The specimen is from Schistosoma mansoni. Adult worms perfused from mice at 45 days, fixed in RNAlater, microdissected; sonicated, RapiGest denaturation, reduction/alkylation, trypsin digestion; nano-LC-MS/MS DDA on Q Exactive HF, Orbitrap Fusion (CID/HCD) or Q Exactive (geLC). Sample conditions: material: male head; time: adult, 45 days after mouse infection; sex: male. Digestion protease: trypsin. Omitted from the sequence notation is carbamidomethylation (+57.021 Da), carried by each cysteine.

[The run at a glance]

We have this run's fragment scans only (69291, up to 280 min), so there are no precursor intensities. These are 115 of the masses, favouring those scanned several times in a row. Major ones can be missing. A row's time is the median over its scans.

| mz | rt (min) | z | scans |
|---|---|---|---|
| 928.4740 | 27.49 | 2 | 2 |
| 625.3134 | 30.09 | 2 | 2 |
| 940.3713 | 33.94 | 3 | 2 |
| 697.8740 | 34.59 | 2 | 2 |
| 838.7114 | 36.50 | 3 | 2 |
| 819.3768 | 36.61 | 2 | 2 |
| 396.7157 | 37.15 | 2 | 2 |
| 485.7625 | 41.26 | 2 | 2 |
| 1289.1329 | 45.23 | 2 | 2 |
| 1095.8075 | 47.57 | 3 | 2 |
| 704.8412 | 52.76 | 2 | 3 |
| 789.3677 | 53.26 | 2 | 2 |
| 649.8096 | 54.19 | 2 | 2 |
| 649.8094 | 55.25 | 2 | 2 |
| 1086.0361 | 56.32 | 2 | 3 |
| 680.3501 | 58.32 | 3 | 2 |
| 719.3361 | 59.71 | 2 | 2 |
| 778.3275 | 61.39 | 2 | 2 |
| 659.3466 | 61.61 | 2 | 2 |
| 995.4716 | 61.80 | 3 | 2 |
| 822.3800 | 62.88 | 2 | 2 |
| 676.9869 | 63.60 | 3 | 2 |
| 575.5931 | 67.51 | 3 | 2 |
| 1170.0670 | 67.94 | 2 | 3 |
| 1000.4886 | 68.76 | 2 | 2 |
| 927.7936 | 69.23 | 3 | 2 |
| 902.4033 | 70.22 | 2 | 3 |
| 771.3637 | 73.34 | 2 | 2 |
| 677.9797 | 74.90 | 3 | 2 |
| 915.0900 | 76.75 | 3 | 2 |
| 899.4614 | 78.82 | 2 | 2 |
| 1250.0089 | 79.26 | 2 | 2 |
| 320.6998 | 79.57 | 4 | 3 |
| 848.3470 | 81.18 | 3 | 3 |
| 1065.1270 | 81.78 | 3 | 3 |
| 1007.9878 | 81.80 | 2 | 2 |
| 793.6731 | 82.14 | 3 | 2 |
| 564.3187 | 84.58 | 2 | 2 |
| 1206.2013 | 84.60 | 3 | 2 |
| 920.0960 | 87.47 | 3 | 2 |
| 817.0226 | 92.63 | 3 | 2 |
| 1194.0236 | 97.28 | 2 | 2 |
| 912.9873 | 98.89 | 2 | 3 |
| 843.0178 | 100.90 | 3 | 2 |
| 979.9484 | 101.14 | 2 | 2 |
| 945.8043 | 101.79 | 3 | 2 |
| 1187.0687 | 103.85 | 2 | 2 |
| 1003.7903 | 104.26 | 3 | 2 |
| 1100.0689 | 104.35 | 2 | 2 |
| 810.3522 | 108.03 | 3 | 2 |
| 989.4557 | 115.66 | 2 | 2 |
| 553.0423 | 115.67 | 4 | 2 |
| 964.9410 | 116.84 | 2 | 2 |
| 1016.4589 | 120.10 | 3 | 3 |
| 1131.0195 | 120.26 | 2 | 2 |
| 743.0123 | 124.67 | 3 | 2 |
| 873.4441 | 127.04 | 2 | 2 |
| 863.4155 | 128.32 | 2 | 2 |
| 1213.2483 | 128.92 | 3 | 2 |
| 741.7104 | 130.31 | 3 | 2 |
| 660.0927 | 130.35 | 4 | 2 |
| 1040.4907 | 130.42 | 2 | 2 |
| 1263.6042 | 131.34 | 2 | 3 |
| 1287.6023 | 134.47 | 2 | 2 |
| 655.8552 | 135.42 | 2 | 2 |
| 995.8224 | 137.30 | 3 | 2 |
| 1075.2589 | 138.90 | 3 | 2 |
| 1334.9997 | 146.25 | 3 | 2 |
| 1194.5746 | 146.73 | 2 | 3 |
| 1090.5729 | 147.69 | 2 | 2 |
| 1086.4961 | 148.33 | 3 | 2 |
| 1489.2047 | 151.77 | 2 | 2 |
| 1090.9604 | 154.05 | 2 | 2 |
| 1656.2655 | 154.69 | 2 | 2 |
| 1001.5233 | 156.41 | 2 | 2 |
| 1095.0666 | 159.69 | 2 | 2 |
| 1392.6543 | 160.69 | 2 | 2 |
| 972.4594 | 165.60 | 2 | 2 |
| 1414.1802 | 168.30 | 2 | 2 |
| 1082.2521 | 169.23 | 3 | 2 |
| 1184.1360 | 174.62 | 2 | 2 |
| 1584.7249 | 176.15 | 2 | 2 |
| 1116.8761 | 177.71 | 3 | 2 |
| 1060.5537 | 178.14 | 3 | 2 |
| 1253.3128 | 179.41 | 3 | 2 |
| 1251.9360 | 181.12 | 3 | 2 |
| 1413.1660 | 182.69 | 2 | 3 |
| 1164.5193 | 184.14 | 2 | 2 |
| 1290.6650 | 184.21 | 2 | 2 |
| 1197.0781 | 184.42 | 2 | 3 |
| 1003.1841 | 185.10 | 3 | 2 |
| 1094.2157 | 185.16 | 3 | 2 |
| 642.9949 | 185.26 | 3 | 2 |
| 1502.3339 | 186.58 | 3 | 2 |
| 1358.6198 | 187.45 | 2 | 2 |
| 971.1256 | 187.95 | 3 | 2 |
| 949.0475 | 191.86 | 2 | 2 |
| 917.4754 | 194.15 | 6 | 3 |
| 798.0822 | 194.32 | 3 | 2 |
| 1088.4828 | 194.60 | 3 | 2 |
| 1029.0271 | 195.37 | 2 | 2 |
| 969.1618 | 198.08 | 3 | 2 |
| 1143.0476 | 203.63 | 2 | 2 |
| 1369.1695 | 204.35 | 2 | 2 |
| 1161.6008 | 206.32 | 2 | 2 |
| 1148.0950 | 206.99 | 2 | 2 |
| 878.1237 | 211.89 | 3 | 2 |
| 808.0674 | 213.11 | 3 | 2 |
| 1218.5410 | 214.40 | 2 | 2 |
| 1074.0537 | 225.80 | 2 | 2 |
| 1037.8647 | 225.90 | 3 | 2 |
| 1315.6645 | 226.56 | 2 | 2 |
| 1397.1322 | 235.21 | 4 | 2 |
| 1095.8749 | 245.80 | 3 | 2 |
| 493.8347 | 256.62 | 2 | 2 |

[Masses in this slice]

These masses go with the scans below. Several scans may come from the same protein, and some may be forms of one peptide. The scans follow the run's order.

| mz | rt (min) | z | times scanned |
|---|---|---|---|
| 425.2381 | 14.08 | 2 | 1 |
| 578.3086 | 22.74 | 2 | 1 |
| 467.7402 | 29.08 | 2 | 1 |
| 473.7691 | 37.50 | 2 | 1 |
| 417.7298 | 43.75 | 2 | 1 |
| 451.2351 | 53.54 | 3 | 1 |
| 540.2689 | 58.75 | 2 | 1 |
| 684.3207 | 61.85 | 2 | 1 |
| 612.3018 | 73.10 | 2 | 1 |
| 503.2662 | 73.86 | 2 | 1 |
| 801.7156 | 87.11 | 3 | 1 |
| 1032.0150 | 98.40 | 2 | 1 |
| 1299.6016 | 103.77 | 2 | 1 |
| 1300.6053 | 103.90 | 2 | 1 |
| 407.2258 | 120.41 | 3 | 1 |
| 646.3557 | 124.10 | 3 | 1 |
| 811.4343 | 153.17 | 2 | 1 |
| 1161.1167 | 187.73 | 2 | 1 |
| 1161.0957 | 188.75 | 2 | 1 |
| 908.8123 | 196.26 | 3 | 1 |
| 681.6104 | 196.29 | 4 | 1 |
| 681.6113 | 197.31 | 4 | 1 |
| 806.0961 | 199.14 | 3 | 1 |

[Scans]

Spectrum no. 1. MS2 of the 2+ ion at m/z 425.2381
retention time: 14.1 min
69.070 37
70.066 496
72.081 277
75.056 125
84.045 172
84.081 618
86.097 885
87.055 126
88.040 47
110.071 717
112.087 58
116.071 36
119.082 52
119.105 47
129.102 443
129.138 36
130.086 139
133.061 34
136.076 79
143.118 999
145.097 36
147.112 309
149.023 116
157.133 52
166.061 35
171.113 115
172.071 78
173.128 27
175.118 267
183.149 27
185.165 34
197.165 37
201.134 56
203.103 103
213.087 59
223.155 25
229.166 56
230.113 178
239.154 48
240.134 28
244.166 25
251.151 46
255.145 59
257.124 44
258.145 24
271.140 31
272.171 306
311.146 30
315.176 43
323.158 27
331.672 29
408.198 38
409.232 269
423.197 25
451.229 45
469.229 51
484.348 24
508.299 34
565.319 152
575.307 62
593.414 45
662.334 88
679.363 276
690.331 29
Peak annotations:
m/z 175.118: y1
m/z 272.171: y2
m/z 409.232: y3
m/z 508.299: y4
m/z 565.319: y5
m/z 679.363: y6
m/z 171.113: b2
m/z 255.145: y2-17
m/z 662.334: y6-17
m/z 331.672: y6-17(2+)
m/z 143.118: a2
m/z 172.071: internal-NG
m/z 271.140: internal-NGV
m/z 408.198: internal-NGVH
m/z 70.066: imm(P)
m/z 72.081: imm(V)
m/z 86.097: imm(L/I)
m/z 87.055: imm(N)
m/z 110.071: imm(H)
m/z 112.087: imm(R-17)
Peptide call: GINGVHPR
Confidence: confident
Source protein: Large ribosomal subunit protein uL30 (A0A3Q0KJS8)

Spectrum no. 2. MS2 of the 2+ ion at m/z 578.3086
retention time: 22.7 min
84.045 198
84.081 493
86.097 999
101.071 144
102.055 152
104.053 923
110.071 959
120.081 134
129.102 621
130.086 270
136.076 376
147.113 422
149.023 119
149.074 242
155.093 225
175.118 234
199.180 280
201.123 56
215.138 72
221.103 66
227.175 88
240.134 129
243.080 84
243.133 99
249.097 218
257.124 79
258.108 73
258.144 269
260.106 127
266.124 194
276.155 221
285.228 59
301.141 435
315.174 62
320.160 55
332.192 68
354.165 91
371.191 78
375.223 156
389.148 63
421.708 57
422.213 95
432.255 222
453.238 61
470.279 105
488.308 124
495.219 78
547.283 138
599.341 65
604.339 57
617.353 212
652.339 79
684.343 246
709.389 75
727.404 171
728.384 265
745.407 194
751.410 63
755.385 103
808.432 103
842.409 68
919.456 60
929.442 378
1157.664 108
Peak annotations:
m/z 175.118: y1
m/z 432.255: y4
m/z 547.283: y5
m/z 684.343: y6
m/z 755.385: y7
m/z 842.409: y8
m/z 421.708: y8(2+)
m/z 929.442: y9
m/z 227.175: b2
m/z 199.180: a2
m/z 240.134: internal-GSI-18
m/z 258.144: internal-GSI
m/z 86.097: imm(L/I)
m/z 110.071: imm(H)
Peptide call: LLSSAHDGSIR
Confidence: confident
Source protein: WD-repeat protein, putative (A0A3Q0KHR2)

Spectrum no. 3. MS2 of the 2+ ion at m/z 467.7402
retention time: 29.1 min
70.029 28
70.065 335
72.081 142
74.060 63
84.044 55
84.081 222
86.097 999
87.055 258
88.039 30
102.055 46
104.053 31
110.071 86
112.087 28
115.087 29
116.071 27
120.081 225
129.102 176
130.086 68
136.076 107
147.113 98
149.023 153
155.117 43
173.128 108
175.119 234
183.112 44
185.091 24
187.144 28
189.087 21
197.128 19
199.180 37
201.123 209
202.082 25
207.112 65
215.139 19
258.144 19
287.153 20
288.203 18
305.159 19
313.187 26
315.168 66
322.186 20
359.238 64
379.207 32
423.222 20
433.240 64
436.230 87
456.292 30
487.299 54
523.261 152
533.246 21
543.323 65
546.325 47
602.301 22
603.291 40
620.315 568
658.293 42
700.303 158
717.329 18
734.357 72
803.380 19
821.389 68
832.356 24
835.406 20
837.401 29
Peak annotations:
m/z 175.119: y1
m/z 322.186: y2
m/z 379.207: y3
m/z 436.230: y4
m/z 523.261: y5
m/z 620.315: y6
m/z 734.357: y7
m/z 821.389: y8
m/z 201.123: b2
m/z 315.168: b3
m/z 305.159: y2-17
m/z 602.301: y6-18
m/z 603.291: y6-17
m/z 717.329: y7-17
m/z 803.380: y8-18
m/z 183.112: b2-18
m/z 173.128: a2
m/z 185.091: internal-PS
m/z 202.082: internal-SN
m/z 70.065: imm(P)
m/z 86.097: imm(L/I)
m/z 87.055: imm(N)
m/z 112.087: imm(R-17)
m/z 120.081: imm(F)
Peptide call: LSNPSGGFR
Confidence: confident
Source protein: Large ribosomal subunit protein uL30 (A0A3Q0KJS8)

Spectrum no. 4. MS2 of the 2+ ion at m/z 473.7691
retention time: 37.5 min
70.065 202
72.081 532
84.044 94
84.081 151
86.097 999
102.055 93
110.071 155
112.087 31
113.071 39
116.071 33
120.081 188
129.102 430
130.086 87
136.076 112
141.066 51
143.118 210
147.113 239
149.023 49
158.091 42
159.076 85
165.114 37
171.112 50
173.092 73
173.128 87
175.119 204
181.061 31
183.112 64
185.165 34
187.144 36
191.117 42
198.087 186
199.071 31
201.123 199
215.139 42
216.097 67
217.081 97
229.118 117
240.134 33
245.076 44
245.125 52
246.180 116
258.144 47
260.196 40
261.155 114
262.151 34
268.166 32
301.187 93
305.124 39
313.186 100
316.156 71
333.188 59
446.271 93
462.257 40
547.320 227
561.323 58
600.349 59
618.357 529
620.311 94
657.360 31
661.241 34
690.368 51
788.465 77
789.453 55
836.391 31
Peak annotations:
m/z 175.119: y1
m/z 262.151: y2
m/z 333.188: y3
m/z 446.271: y4
m/z 547.320: y5
m/z 618.357: y6
m/z 788.465: y8
m/z 159.076: b2
m/z 216.097: b3
m/z 158.091: y1-17
m/z 245.125: y2-17
m/z 600.349: y6-18
m/z 141.066: b2-18
m/z 198.087: b3-18
m/z 240.134: internal-SGI-18
m/z 258.144: internal-SGI
m/z 86.097: imm(L/I)
m/z 112.087: imm(R-17)
Peptide call: ASGIATLASR
Confidence: confident
Source protein: Quinolinate phosphoribosyltransferase [decarboxylating] (A0A5K4F3X5)

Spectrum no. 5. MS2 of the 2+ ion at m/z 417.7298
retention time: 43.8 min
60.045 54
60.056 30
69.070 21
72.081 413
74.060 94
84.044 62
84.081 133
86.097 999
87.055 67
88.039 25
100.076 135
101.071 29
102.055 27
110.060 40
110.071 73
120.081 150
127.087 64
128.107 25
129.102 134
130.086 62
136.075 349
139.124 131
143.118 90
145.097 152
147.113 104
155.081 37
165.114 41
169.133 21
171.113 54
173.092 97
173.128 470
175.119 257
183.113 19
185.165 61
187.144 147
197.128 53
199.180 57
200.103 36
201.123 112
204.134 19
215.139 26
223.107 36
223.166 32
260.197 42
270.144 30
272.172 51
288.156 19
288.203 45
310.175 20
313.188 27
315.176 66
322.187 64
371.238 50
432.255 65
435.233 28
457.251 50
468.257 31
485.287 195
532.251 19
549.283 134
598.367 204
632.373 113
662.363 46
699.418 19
Peak annotations:
m/z 175.119: y1
m/z 288.203: y2
m/z 435.233: y3
m/z 549.283: y4
m/z 662.363: y5
m/z 173.092: b2
m/z 371.238: y3-64
m/z 532.251: y4-17
m/z 598.367: y5-64
m/z 699.418: y6-64
m/z 155.081: b2-18
m/z 145.097: a2
m/z 74.060: imm(T)
m/z 86.097: imm(L/I)
m/z 87.055: imm(N)
Peptide call: ATLNM(ox)LR
Confidence: confident
Source protein: Large ribosomal subunit protein uL30 (A0A3Q0KJS8)

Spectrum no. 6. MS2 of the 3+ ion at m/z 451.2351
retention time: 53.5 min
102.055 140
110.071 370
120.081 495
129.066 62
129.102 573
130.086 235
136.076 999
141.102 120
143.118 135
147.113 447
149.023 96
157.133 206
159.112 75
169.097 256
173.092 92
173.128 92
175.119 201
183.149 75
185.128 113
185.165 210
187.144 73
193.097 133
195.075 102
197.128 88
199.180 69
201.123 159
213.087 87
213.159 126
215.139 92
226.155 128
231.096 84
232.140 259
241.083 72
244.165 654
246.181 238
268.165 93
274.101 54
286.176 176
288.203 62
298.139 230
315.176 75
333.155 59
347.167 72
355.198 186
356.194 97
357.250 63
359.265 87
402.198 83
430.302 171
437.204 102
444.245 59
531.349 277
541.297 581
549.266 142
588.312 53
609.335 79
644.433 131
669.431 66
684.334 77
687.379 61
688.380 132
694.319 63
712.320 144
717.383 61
Peak annotations:
m/z 147.113: y1
m/z 244.165: y2
m/z 444.245: y4
m/z 541.297: y5
m/z 402.198: b4
m/z 549.266: b5
m/z 129.102: y1-18
m/z 130.086: y1-17
m/z 226.155: y2-18
m/z 355.198: y3-18
m/z 694.319: b6-18
m/z 268.165: internal-VPA
m/z 274.101: internal-TGD
m/z 298.139: internal-PAE
m/z 102.055: imm(E)
m/z 120.081: imm(F)
m/z 136.076: imm(Y)
Peptide call: KTGDFYVPAEPK
Confidence: confident
Source protein: Large ribosomal subunit protein uL30 (A0A3Q0KJS8)

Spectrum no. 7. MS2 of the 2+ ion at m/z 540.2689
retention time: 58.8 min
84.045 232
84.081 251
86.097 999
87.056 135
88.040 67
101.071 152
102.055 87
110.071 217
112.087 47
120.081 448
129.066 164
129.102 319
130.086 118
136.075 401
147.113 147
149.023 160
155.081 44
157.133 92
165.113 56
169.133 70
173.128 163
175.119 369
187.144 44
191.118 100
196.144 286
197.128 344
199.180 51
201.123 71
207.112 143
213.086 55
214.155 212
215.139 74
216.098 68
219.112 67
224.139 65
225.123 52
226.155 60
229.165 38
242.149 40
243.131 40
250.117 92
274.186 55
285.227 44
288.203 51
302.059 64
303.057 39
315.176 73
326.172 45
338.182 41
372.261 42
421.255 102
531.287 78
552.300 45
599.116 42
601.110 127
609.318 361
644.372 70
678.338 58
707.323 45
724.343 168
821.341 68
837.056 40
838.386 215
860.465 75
Peak annotations:
m/z 175.119: y1
m/z 274.186: y2
m/z 421.255: y3
m/z 552.300: y4
m/z 609.318: y5
m/z 724.343: y6
m/z 838.386: y7
m/z 242.149: b2
m/z 707.323: y6-17
m/z 224.139: b2-18
m/z 225.123: b2-17
m/z 338.182: b3-18
m/z 101.071: a1
m/z 214.155: a2
m/z 84.045: imm(Q-17)
m/z 86.097: imm(L/I)
m/z 87.056: imm(N)
m/z 112.087: imm(R-17)
m/z 120.081: imm(F)
Peptide call: QINN(deam)GMFVR
Confidence: confident
Source protein: Large ribosomal subunit protein uL30 (A0A3Q0KJS8)

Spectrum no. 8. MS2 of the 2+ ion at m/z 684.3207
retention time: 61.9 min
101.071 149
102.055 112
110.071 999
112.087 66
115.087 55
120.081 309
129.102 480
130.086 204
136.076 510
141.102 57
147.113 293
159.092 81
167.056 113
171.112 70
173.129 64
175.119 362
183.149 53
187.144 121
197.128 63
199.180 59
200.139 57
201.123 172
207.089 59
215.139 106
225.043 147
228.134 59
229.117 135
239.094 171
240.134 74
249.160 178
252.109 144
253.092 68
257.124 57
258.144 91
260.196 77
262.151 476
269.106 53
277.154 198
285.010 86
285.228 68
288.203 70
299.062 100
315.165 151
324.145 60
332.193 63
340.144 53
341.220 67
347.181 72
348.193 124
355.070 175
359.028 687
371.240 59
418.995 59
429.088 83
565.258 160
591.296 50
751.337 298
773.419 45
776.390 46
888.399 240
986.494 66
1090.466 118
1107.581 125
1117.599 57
Peak annotations:
m/z 147.113: y1
m/z 332.193: y3
m/z 347.181: y6(2+)
m/z 252.109: b2
m/z 129.102: y1-18
m/z 130.086: y1-17
m/z 258.144: y2-17
m/z 315.165: y3-17
m/z 776.390: y7-64
m/z 101.071: imm(Q)
m/z 110.071: imm(H)
m/z 120.081: imm(F)
m/z 136.076: imm(Y)
Peptide call: HNIYM(ox)DFVGQK
Confidence: leaning
Alternatives: IYAMHWSTDSR isolated at M+1 [doubtful]
The evidence is split between these peptides.
Source protein: Signal peptidase complex subunit 1 (A0A3Q0KBS6), if the peptide is right

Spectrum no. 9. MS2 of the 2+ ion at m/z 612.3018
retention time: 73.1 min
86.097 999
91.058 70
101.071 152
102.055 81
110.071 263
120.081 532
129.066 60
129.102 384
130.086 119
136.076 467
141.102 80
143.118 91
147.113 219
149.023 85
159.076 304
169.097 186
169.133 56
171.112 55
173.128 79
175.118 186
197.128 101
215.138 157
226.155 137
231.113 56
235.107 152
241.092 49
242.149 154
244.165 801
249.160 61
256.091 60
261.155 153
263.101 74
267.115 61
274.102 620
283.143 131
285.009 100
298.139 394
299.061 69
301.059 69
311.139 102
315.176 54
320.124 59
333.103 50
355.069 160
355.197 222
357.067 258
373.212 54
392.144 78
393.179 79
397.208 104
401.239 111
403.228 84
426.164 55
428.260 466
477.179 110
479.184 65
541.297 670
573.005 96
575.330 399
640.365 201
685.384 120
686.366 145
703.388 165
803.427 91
Against scan 6, the neutral mass is about 128.09 Da lighter. The peaks in common include that scan's y1, y2 and y5. Moved by the same mass: scan 6's b4 to 274.102 (b3 here).
Peak annotations:
m/z 147.113: y1
m/z 244.165: y2
m/z 373.212: y3
m/z 541.297: y5
m/z 640.365: y6
m/z 803.427: y7
m/z 159.076: b2
m/z 274.102: b3
m/z 129.102: y1-18
m/z 130.086: y1-17
m/z 226.155: y2-18
m/z 355.197: y3-18
m/z 256.091: b3-18
m/z 298.139: internal-PAE
m/z 320.124: internal-GDF
m/z 397.208: internal-VPAE
m/z 426.164: internal-DFY
m/z 102.055: imm(E)
m/z 120.081: imm(F)
m/z 136.076: imm(Y)
Peptide call: TGDFYVPAEPK
Confidence: confident
Source protein: Large ribosomal subunit protein uL30 (A0A3Q0KJS8)

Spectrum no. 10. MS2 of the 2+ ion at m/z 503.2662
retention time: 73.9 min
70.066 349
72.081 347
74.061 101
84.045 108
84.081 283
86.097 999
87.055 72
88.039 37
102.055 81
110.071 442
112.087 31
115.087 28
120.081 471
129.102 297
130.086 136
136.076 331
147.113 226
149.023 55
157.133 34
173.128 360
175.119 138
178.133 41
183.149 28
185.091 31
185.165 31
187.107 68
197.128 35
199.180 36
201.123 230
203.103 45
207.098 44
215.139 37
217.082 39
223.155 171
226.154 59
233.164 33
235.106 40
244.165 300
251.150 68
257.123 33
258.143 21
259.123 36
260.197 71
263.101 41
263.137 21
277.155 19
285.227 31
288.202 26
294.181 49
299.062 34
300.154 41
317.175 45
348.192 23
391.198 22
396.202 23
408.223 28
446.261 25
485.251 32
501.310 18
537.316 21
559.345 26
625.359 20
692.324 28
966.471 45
Peak annotations:
m/z 147.113: y1
m/z 244.165: y2
m/z 692.324: y6
m/z 201.123: b2
m/z 129.102: y1-18
m/z 130.086: y1-17
m/z 226.154: y2-18
m/z 173.128: a2
m/z 235.106: internal-FD-28
m/z 263.101: internal-FD
m/z 70.066: imm(P)
m/z 84.081: imm(K-17)
m/z 86.097: imm(L/I)
m/z 88.039: imm(D)
m/z 120.081: imm(F)
Peptide call: SLIFDADPK
Confidence: confident
Source protein: WD-repeat protein, putative (A0A3Q0KHR2)

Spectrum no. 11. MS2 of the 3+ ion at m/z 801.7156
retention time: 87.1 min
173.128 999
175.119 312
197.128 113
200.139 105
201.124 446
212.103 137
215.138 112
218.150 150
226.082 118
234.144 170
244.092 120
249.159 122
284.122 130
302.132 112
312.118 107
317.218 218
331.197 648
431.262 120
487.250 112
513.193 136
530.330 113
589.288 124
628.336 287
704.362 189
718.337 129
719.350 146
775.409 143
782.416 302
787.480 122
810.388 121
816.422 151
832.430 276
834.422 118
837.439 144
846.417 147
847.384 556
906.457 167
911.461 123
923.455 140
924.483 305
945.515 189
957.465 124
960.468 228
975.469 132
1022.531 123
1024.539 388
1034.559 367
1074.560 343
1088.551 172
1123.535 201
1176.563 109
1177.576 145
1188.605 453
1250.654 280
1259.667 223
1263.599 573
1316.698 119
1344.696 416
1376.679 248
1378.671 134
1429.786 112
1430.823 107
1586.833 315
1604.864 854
Peak annotations:
m/z 218.150: y2
m/z 317.218: y3
m/z 431.262: y4
m/z 530.330: y5
m/z 1316.698: y12
m/z 201.124: b2
m/z 200.139: y2-18
m/z 173.128: a2
Peptide call: SIENPADNDMYTQHSVAVNVAK
Confidence: fairly confident
Source protein: WD-repeat protein, putative (A0A3Q0KHR2)

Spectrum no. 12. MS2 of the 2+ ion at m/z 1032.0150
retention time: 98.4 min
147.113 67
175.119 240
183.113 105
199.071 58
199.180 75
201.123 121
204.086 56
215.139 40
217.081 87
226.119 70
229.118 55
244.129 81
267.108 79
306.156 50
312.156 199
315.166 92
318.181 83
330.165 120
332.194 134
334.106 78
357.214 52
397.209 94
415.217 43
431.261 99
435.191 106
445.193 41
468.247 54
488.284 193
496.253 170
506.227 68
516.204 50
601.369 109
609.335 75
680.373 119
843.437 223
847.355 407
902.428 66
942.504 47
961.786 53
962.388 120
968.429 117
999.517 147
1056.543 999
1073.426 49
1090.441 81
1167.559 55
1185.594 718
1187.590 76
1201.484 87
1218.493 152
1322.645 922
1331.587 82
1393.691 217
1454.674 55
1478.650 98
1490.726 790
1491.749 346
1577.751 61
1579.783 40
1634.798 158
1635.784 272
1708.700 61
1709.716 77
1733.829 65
Peak annotations:
m/z 175.119: y1
m/z 496.253: y4
m/z 609.335: y5
m/z 680.373: y6
m/z 843.437: y7
m/z 942.504: y8
m/z 999.517: y9
m/z 1056.543: y10
m/z 1185.594: y11
m/z 1322.645: y12
m/z 1393.691: y13
m/z 1490.726: y14
m/z 1577.751: y15
m/z 1634.798: y16
m/z 1733.829: y17
m/z 201.123: b2
m/z 330.165: b3
m/z 1454.674: b15
m/z 1167.559: y11-18
m/z 183.113: b2-18
m/z 312.156: b3-18
m/z 468.247: b5-18
m/z 199.071: internal-SE-18
m/z 217.081: internal-SE
m/z 226.119: internal-VGS-18
m/z 229.118: internal-EV
m/z 244.129: internal-VGS
m/z 267.108: internal-HE
m/z 306.156: internal-PAH
Peptide call: LSEVGSPAHEGGVYAISFSR
Confidence: confident
Source protein: WD-repeat protein, putative (A0A3Q0KHR2)

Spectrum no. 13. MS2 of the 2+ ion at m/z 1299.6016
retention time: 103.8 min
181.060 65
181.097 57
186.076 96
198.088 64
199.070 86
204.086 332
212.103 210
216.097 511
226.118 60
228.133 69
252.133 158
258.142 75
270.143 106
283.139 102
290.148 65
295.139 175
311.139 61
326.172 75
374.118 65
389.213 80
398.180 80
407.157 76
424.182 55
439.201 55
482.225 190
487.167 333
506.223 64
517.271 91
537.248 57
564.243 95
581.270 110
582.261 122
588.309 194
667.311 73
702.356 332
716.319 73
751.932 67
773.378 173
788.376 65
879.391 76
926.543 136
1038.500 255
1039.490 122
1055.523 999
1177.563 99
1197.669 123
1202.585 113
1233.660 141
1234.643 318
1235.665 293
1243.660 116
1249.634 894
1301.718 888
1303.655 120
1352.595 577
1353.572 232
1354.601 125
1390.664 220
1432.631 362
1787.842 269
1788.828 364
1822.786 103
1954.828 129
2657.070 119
Peak annotations:
m/z 389.213: y3
m/z 517.271: y4
m/z 588.309: y5
m/z 702.356: y6
m/z 773.378: y7
m/z 1055.523: y10
m/z 1202.585: y11
m/z 1390.664: y13
m/z 1787.842: y16
m/z 216.097: b2
m/z 258.142: y2-17
m/z 1038.500: y10-17
m/z 198.088: b2-18
m/z 199.070: b2-17
m/z 581.270: b6-18
m/z 252.133: internal-PTA-18
m/z 270.143: internal-PTA
m/z 283.139: internal-PNA
m/z 398.180: internal-PNW
m/z 424.182: internal-PDPN
m/z 482.225: internal-PTAPD
Peptide call: NTNPTAPDPNWSTFPNAANAQNQK
Confidence: fairly confident
Source protein: Quinolinate phosphoribosyltransferase [decarboxylating] (A0A5K4F3X5)

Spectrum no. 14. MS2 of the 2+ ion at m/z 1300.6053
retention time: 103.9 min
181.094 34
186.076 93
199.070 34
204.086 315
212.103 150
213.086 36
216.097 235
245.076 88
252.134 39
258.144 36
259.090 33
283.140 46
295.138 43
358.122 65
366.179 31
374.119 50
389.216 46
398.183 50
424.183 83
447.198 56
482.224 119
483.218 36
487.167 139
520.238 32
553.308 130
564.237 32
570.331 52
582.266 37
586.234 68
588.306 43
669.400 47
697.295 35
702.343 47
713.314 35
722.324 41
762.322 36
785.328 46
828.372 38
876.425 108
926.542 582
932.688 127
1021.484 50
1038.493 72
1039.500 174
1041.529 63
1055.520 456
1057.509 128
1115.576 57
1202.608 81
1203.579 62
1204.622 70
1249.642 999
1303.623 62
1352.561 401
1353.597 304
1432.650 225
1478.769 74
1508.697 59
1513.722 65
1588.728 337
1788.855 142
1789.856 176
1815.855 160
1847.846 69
Peak annotations:
m/z 389.216: y3
m/z 588.306: y5
m/z 702.343: y6
m/z 1055.520: y10
m/z 1202.608: y11
m/z 1303.623: y12
m/z 216.097: b2
m/z 258.144: y2-17
m/z 1038.493: y10-17
m/z 199.070: b2-17
m/z 1039.500: y10-17 isotope
Peptide call: NTNPTAPDPNWSTFPNAANAQNQK isolated at M+2
Confidence: leaning
Alternatives: NTN(deam)PTAPDPNWSTFPNAANAQNQK isolated at M+1 [doubtful]
The 1 Da shift has two readings: isotope or deamidation.
Source protein: Quinolinate phosphoribosyltransferase [decarboxylating] (A0A5K4F3X5)

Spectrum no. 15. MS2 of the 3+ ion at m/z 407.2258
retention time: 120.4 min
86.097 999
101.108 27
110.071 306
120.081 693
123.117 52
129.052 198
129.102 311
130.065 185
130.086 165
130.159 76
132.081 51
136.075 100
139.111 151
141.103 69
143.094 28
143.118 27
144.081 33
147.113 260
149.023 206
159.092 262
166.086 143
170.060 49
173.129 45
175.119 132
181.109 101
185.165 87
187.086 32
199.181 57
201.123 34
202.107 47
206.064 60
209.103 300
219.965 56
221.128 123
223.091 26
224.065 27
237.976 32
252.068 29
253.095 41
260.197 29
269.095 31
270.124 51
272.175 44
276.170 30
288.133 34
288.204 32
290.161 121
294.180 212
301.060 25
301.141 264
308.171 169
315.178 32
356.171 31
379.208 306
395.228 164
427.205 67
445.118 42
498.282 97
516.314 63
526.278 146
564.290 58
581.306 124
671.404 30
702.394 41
Peak annotations:
m/z 147.113: y1
m/z 294.180: y2
m/z 395.228: y3
m/z 581.306: y4
m/z 209.103: b2
m/z 308.171: b3
m/z 379.208: b4
m/z 526.278: b5
m/z 129.102: y1-18
m/z 130.086: y1-17
m/z 276.170: y2-18
m/z 290.161: b3-18
m/z 181.109: a2
m/z 498.282: a5
m/z 270.124: internal-WT-18
m/z 288.133: internal-WT
m/z 86.097: imm(L/I)
m/z 101.108: imm(K)
m/z 110.071: imm(H)
m/z 120.081: imm(F)
m/z 159.092: imm(W)
Peptide call: HAVAFLWTFK
Confidence: confident
Source protein: Large ribosomal subunit protein uL30 (A0A3Q0KJS8)

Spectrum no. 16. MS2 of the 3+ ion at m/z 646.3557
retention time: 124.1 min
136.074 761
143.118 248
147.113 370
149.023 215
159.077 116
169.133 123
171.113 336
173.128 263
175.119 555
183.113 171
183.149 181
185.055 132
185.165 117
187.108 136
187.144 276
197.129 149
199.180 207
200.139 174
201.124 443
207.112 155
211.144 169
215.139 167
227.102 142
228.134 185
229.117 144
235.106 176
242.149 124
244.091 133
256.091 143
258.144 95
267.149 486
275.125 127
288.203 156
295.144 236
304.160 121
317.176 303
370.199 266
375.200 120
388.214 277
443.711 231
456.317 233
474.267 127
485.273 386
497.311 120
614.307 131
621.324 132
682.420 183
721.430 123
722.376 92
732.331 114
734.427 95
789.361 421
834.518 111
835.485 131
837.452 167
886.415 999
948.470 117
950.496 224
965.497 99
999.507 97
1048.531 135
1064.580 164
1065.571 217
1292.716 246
Peak annotations:
m/z 147.113: y1
m/z 388.214: y4
m/z 485.273: y5
m/z 171.113: b2
m/z 242.149: b3
m/z 143.118: a2
Peptide call: VAAVSLGGSIHVFDVPPGSK
Confidence: fairly confident
Source protein: WD-repeat protein, putative (A0A3Q0KHR2)

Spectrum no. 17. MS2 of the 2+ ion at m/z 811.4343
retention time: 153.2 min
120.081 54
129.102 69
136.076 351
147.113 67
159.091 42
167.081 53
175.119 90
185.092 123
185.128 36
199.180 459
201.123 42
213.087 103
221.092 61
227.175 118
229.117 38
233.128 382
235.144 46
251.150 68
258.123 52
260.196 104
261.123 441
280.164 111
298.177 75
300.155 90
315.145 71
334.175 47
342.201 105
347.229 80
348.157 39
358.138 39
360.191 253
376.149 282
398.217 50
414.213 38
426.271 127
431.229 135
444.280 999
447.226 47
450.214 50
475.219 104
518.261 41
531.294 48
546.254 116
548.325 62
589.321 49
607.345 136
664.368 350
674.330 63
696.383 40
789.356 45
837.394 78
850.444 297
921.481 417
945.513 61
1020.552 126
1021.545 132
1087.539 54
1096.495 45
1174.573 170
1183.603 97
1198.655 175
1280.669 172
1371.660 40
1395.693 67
Peak annotations:
m/z 147.113: y1
m/z 260.196: y2
m/z 347.229: y3
m/z 444.280: y4
m/z 607.345: y5
m/z 664.368: y6
m/z 850.444: y7
m/z 921.481: y8
m/z 1020.552: y9
m/z 1183.603: y10
m/z 1280.669: y11
m/z 1395.693: y12
m/z 227.175: b2
m/z 342.201: b3
m/z 129.102: y1-18
m/z 426.271: y4-18
m/z 199.180: a2
m/z 167.081: internal-PS-18
m/z 185.092: internal-PS
m/z 201.123: internal-SL
m/z 213.087: internal-DP
m/z 221.092: internal-GY
m/z 229.117: internal-ID
m/z 233.128: internal-PY-28
m/z 258.123: internal-AW
m/z 261.123: internal-PY
m/z 280.164: internal-PSL-18
m/z 298.177: internal-PSL
m/z 315.145: internal-AWG
m/z 334.175: internal-YVA
m/z 348.157: internal-YPS
m/z 360.191: internal-PYV
m/z 376.149: internal-DPY
m/z 414.213: internal-VAWG
m/z 431.229: internal-PYVA
m/z 475.219: internal-DPYV
m/z 674.330: internal-PYVAWG
m/z 136.076: imm(Y)
m/z 159.091: imm(W)
Peptide call: IIDPYVAWGYPSLK
Confidence: confident
Source protein: Large ribosomal subunit protein uL30 (A0A3Q0KJS8)

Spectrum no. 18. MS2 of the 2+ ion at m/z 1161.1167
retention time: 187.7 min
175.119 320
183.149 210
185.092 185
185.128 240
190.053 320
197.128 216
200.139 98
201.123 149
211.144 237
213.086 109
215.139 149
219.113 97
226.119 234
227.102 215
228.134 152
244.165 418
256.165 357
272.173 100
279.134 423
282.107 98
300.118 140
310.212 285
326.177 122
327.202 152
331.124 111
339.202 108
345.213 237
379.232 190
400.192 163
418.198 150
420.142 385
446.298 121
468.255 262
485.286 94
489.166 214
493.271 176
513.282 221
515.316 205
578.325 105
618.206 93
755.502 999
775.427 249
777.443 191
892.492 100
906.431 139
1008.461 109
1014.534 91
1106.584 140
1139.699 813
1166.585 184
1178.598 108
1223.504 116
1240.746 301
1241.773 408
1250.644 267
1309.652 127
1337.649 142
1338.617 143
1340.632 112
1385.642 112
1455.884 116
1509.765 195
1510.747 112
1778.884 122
Peak annotations:
m/z 244.165: y2
m/z 345.213: y3
m/z 515.316: y5
m/z 777.443: y7
m/z 185.128: b2
m/z 256.165: b3
m/z 327.202: b4
m/z 513.282: b5
m/z 485.286: a5
Peptide call: ALAAWWLSNESSLN(deam)YVGLTPK
Confidence: doubtful
Alternatives: ALAAWWLSNESSLNYVGLTPK isolated at M+1 [doubtful]; ALAAWWLSN(deam)ESSLNYVGLTPK [doubtful]
The 1 Da shift has two readings: isotope or deamidation.
Source protein: Quinolinate phosphoribosyltransferase [decarboxylating] (A0A5K4F3X5), if the peptide is right

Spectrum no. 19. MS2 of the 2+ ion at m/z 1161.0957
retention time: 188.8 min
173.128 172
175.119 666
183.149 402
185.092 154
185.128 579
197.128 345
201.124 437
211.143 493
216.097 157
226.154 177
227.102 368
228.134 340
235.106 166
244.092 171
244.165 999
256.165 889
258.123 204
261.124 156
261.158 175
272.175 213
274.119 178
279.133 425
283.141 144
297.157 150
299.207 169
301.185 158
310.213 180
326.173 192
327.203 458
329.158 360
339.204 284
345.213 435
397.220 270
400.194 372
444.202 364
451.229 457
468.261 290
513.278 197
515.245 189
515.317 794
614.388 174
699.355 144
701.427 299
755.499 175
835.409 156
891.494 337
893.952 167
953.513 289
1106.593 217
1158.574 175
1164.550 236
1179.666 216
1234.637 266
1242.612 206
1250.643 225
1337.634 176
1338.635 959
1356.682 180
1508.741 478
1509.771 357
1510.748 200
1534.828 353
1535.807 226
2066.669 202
Peak annotations:
m/z 244.165: y2
m/z 345.213: y3
m/z 515.317: y5
m/z 614.388: y6
m/z 891.494: y8
m/z 1508.741: y14
m/z 185.128: b2
m/z 256.165: b3
m/z 327.203: b4
m/z 513.278: b5
m/z 699.355: b6
m/z 226.154: y2-18
m/z 299.207: a4
m/z 329.158: internal-AAW
m/z 444.202: internal-AWW
Peptide call: ALAAWWLSNESSLNYVGLTPK isolated at M+1
Confidence: fairly confident
Alternatives: ALAAWWLSN(deam)ESSLNYVGLTPK [doubtful]
The 1 Da shift has two readings: isotope or deamidation.
Source protein: Quinolinate phosphoribosyltransferase [decarboxylating] (A0A5K4F3X5)

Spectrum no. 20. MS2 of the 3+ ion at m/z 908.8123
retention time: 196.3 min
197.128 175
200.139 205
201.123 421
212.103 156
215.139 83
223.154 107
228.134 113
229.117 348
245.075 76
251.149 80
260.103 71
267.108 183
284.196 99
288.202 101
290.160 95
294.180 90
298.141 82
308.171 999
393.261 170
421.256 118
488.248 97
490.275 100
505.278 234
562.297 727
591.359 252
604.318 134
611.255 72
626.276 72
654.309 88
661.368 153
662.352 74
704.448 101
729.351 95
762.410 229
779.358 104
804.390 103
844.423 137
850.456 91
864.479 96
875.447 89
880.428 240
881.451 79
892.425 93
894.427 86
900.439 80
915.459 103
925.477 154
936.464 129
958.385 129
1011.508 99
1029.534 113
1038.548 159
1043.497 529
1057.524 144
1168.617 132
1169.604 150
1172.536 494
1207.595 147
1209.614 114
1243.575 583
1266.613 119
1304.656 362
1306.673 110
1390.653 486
Peak annotations:
m/z 294.180: y2
m/z 505.278: y4
m/z 562.297: y5
m/z 661.368: y6
m/z 762.410: y7
m/z 925.477: y8
m/z 1038.548: y9
m/z 1304.656: y11
m/z 308.171: b3
m/z 421.256: b4
m/z 591.359: b6
m/z 704.448: b7
m/z 864.479: b8
m/z 1207.595: b11
m/z 604.318: b11(2+)
m/z 488.248: y4-17
m/z 290.160: b3-18
m/z 393.261: a4
m/z 284.196: internal-LGL
Peptide call: LGHLGLICVEDLVHEIYTVGPNFK isolated at M+1
Confidence: confident
Source protein: Large ribosomal subunit protein uL30 (A0A3Q0KJS8)

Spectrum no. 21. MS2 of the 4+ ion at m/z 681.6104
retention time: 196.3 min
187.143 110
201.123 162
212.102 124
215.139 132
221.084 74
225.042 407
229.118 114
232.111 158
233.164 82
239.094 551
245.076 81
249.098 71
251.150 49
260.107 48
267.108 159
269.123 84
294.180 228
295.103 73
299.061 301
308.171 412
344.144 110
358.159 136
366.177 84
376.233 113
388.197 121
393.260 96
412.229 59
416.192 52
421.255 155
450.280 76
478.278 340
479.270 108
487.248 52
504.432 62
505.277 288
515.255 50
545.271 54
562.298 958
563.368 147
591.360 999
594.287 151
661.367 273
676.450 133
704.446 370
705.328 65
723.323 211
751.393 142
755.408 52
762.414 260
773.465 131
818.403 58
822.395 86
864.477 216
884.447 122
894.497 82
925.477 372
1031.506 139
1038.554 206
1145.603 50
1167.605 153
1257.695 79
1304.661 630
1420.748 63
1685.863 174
Peak annotations:
m/z 294.180: y2
m/z 505.277: y4
m/z 562.298: y5
m/z 661.367: y6
m/z 762.414: y7
m/z 925.477: y8
m/z 1038.554: y9
m/z 1167.605: y10
m/z 1304.661: y11
m/z 308.171: b3
m/z 421.255: b4
m/z 478.278: b5
m/z 591.360: b6
m/z 704.446: b7
m/z 864.477: b8
m/z 1685.863: b15
m/z 545.271: y5-17
m/z 393.260: a4
m/z 450.280: a5
m/z 563.368: a6
m/z 676.450: a7
m/z 201.123: internal-TV
m/z 212.102: internal-PN
m/z 229.118: internal-VE
m/z 232.111: internal-CV-28
m/z 245.076: internal-ED
m/z 249.098: internal-HE-18
m/z 251.150: internal-HL
m/z 260.107: internal-CV
m/z 267.108: internal-HE
m/z 269.123: internal-GPN
m/z 344.144: internal-VED
m/z 358.159: internal-EDL
m/z 366.177: internal-VHE
m/z 416.192: internal-GPNF
Peptide call: LGHLGLICVEDLVHEIYTVGPNFK
Confidence: confident
Source protein: Large ribosomal subunit protein uL30 (A0A3Q0KJS8)

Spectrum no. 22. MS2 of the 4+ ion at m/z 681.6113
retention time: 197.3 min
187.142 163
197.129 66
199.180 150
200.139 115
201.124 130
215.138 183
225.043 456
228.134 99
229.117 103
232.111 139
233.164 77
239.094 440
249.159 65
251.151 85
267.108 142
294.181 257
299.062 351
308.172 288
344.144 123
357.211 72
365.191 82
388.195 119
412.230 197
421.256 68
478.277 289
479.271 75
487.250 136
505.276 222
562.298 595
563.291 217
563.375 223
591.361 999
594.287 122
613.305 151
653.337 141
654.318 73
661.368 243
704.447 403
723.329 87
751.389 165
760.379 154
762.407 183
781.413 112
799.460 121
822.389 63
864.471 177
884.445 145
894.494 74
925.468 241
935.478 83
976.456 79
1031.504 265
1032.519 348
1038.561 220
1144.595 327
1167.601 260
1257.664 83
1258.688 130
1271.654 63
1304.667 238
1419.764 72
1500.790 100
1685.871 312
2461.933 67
The same precursor as scan 21. Shared peaks include scan 21's y2, y4, y5, y6, y7, y9, y10 and y11.
Peak annotations:
m/z 294.181: y2
m/z 505.276: y4
m/z 562.298: y5
m/z 661.368: y6
m/z 762.407: y7
m/z 1038.561: y9
m/z 1167.601: y10
m/z 1304.667: y11
m/z 653.337: y23(4+)
m/z 308.172: b3
m/z 421.256: b4
m/z 478.277: b5
m/z 591.361: b6
m/z 704.447: b7
m/z 864.471: b8
m/z 1419.764: b13
m/z 1685.871: b15
m/z 201.124: internal-TV
m/z 229.117: internal-VE
m/z 251.151: internal-HL
m/z 267.108: internal-HE
m/z 344.144: internal-VED
m/z 365.191: internal-GHLG
Peptide call: LGHLGLICVEDLVHEIYTVGPNFK
Confidence: confident
Source protein: Large ribosomal subunit protein uL30 (A0A3Q0KJS8)

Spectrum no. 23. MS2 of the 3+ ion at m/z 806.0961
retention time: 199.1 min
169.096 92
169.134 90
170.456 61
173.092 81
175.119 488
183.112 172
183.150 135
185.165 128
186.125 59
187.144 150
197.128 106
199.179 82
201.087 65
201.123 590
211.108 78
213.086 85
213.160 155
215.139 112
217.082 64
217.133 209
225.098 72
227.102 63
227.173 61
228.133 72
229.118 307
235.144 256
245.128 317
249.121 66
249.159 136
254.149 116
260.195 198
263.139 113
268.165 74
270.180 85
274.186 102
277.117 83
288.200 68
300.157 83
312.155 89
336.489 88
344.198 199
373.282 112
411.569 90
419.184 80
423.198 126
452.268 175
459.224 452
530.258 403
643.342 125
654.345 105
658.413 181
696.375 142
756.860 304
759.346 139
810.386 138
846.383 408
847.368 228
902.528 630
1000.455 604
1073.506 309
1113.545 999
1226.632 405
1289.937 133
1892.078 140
Peak annotations:
m/z 260.195: y2
m/z 373.282: y3
m/z 187.144: y3(2+)
m/z 658.413: y6
m/z 902.528: y8
m/z 263.139: b2
m/z 759.346: b6
m/z 846.383: b7
m/z 1000.455: b9
m/z 1113.545: b10
m/z 1226.632: b11
m/z 245.128: b2-18
m/z 654.345: b12-18(2+)
m/z 235.144: a2
m/z 268.165: internal-PGI
m/z 270.180: internal-IVG
m/z 300.157: internal-DAI
m/z 344.198: internal-PFV
m/z 459.224: internal-PFVD
m/z 530.258: internal-PFVDA
m/z 643.342: internal-PFVDAI
Peptide call: VYIDMHSPGIIVGMPFVDAILK isolated at M+1
Confidence: fairly confident
Source protein: Quinolinate phosphoribosyltransferase [decarboxylating] (A0A5K4F3X5)

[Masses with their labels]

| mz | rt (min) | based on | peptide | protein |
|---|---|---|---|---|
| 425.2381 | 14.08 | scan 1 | GINGVHPR | Large ribosomal subunit protein uL30 (A0A3Q0KJS8) |
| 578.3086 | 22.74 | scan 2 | LLSSAHDGSIR | WD-repeat protein, putative (A0A3Q0KHR2) |
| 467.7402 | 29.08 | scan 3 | LSNPSGGFR | Large ribosomal subunit protein uL30 (A0A3Q0KJS8) |
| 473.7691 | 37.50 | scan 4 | ASGIATLASR | Quinolinate phosphoribosyltransferase [decarboxylating] (A0A5K4F3X5) |
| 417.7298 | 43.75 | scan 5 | ATLNM(ox)LR | Large ribosomal subunit protein uL30 (A0A3Q0KJS8) |
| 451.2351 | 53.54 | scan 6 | KTGDFYVPAEPK | Large ribosomal subunit protein uL30 (A0A3Q0KJS8) |
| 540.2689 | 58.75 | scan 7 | QINN(deam)GMFVR | Large ribosomal subunit protein uL30 (A0A3Q0KJS8) |
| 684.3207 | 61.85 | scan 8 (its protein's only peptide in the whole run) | HNIYM(ox)DFVGQK (uncertain) | Signal peptidase complex subunit 1 (A0A3Q0KBS6), if the peptide is right (rests on one peptide) |
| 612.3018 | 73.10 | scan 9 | TGDFYVPAEPK | Large ribosomal subunit protein uL30 (A0A3Q0KJS8) |
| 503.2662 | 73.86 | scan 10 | SLIFDADPK | WD-repeat protein, putative (A0A3Q0KHR2) |
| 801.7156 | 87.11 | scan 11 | SIENPADNDMYTQHSVAVNVAK | WD-repeat protein, putative (A0A3Q0KHR2) |
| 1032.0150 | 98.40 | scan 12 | LSEVGSPAHEGGVYAISFSR | WD-repeat protein, putative (A0A3Q0KHR2) |
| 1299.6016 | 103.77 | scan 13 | NTNPTAPDPNWSTFPNAANAQNQK | Quinolinate phosphoribosyltransferase [decarboxylating] (A0A5K4F3X5) |
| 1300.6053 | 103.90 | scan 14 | NTNPTAPDPNWSTFPNAANAQNQK isolated at M+2 (uncertain) | Quinolinate phosphoribosyltransferase [decarboxylating] (A0A5K4F3X5) |
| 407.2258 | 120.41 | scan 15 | HAVAFLWTFK | Large ribosomal subunit protein uL30 (A0A3Q0KJS8) |
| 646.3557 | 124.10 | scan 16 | VAAVSLGGSIHVFDVPPGSK | WD-repeat protein, putative (A0A3Q0KHR2) |
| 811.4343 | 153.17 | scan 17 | IIDPYVAWGYPSLK | Large ribosomal subunit protein uL30 (A0A3Q0KJS8) |
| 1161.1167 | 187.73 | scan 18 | ALAAWWLSNESSLN(deam)YVGLTPK (only a guess) | Quinolinate phosphoribosyltransferase [decarboxylating] (A0A5K4F3X5), if the peptide is right |
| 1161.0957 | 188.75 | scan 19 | ALAAWWLSNESSLNYVGLTPK isolated at M+1 | Quinolinate phosphoribosyltransferase [decarboxylating] (A0A5K4F3X5) |
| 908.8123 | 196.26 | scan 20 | LGHLGLICVEDLVHEIYTVGPNFK isolated at M+1 | Large ribosomal subunit protein uL30 (A0A3Q0KJS8) |
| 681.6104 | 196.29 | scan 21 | LGHLGLICVEDLVHEIYTVGPNFK | Large ribosomal subunit protein uL30 (A0A3Q0KJS8) |
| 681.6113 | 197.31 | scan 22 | LGHLGLICVEDLVHEIYTVGPNFK | Large ribosomal subunit protein uL30 (A0A3Q0KJS8) |
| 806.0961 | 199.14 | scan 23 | VYIDMHSPGIIVGMPFVDAILK isolated at M+1 | Quinolinate phosphoribosyltransferase [decarboxylating] (A0A5K4F3X5) |

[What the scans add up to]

- Scans 1, 3, 5, 6, 7, 9, 15, 17, 20, 21 and 22: 9 peptides of Large ribosomal subunit protein uL30 (A0A3Q0KJS8). These scans cover residues 82-93, 102-109, 121-129, 133-153 and 183-225 of its 252 residues.
- Scans 2, 10, 11, 12 and 16: 5 peptides of WD-repeat protein, putative (A0A3Q0KHR2). These scans cover residues 19-27, 43-64, 223-242, 292-311 and 606-616 of its 620 residues.
- Scans 4, 13, 14, 19 and 23: 4 peptides of Quinolinate phosphoribosyltransferase [decarboxylating] (A0A5K4F3X5). These scans cover residues 14-34, 40-61, 108-117 and 348-371 of its 554 residues. Scan 18 may belong here too.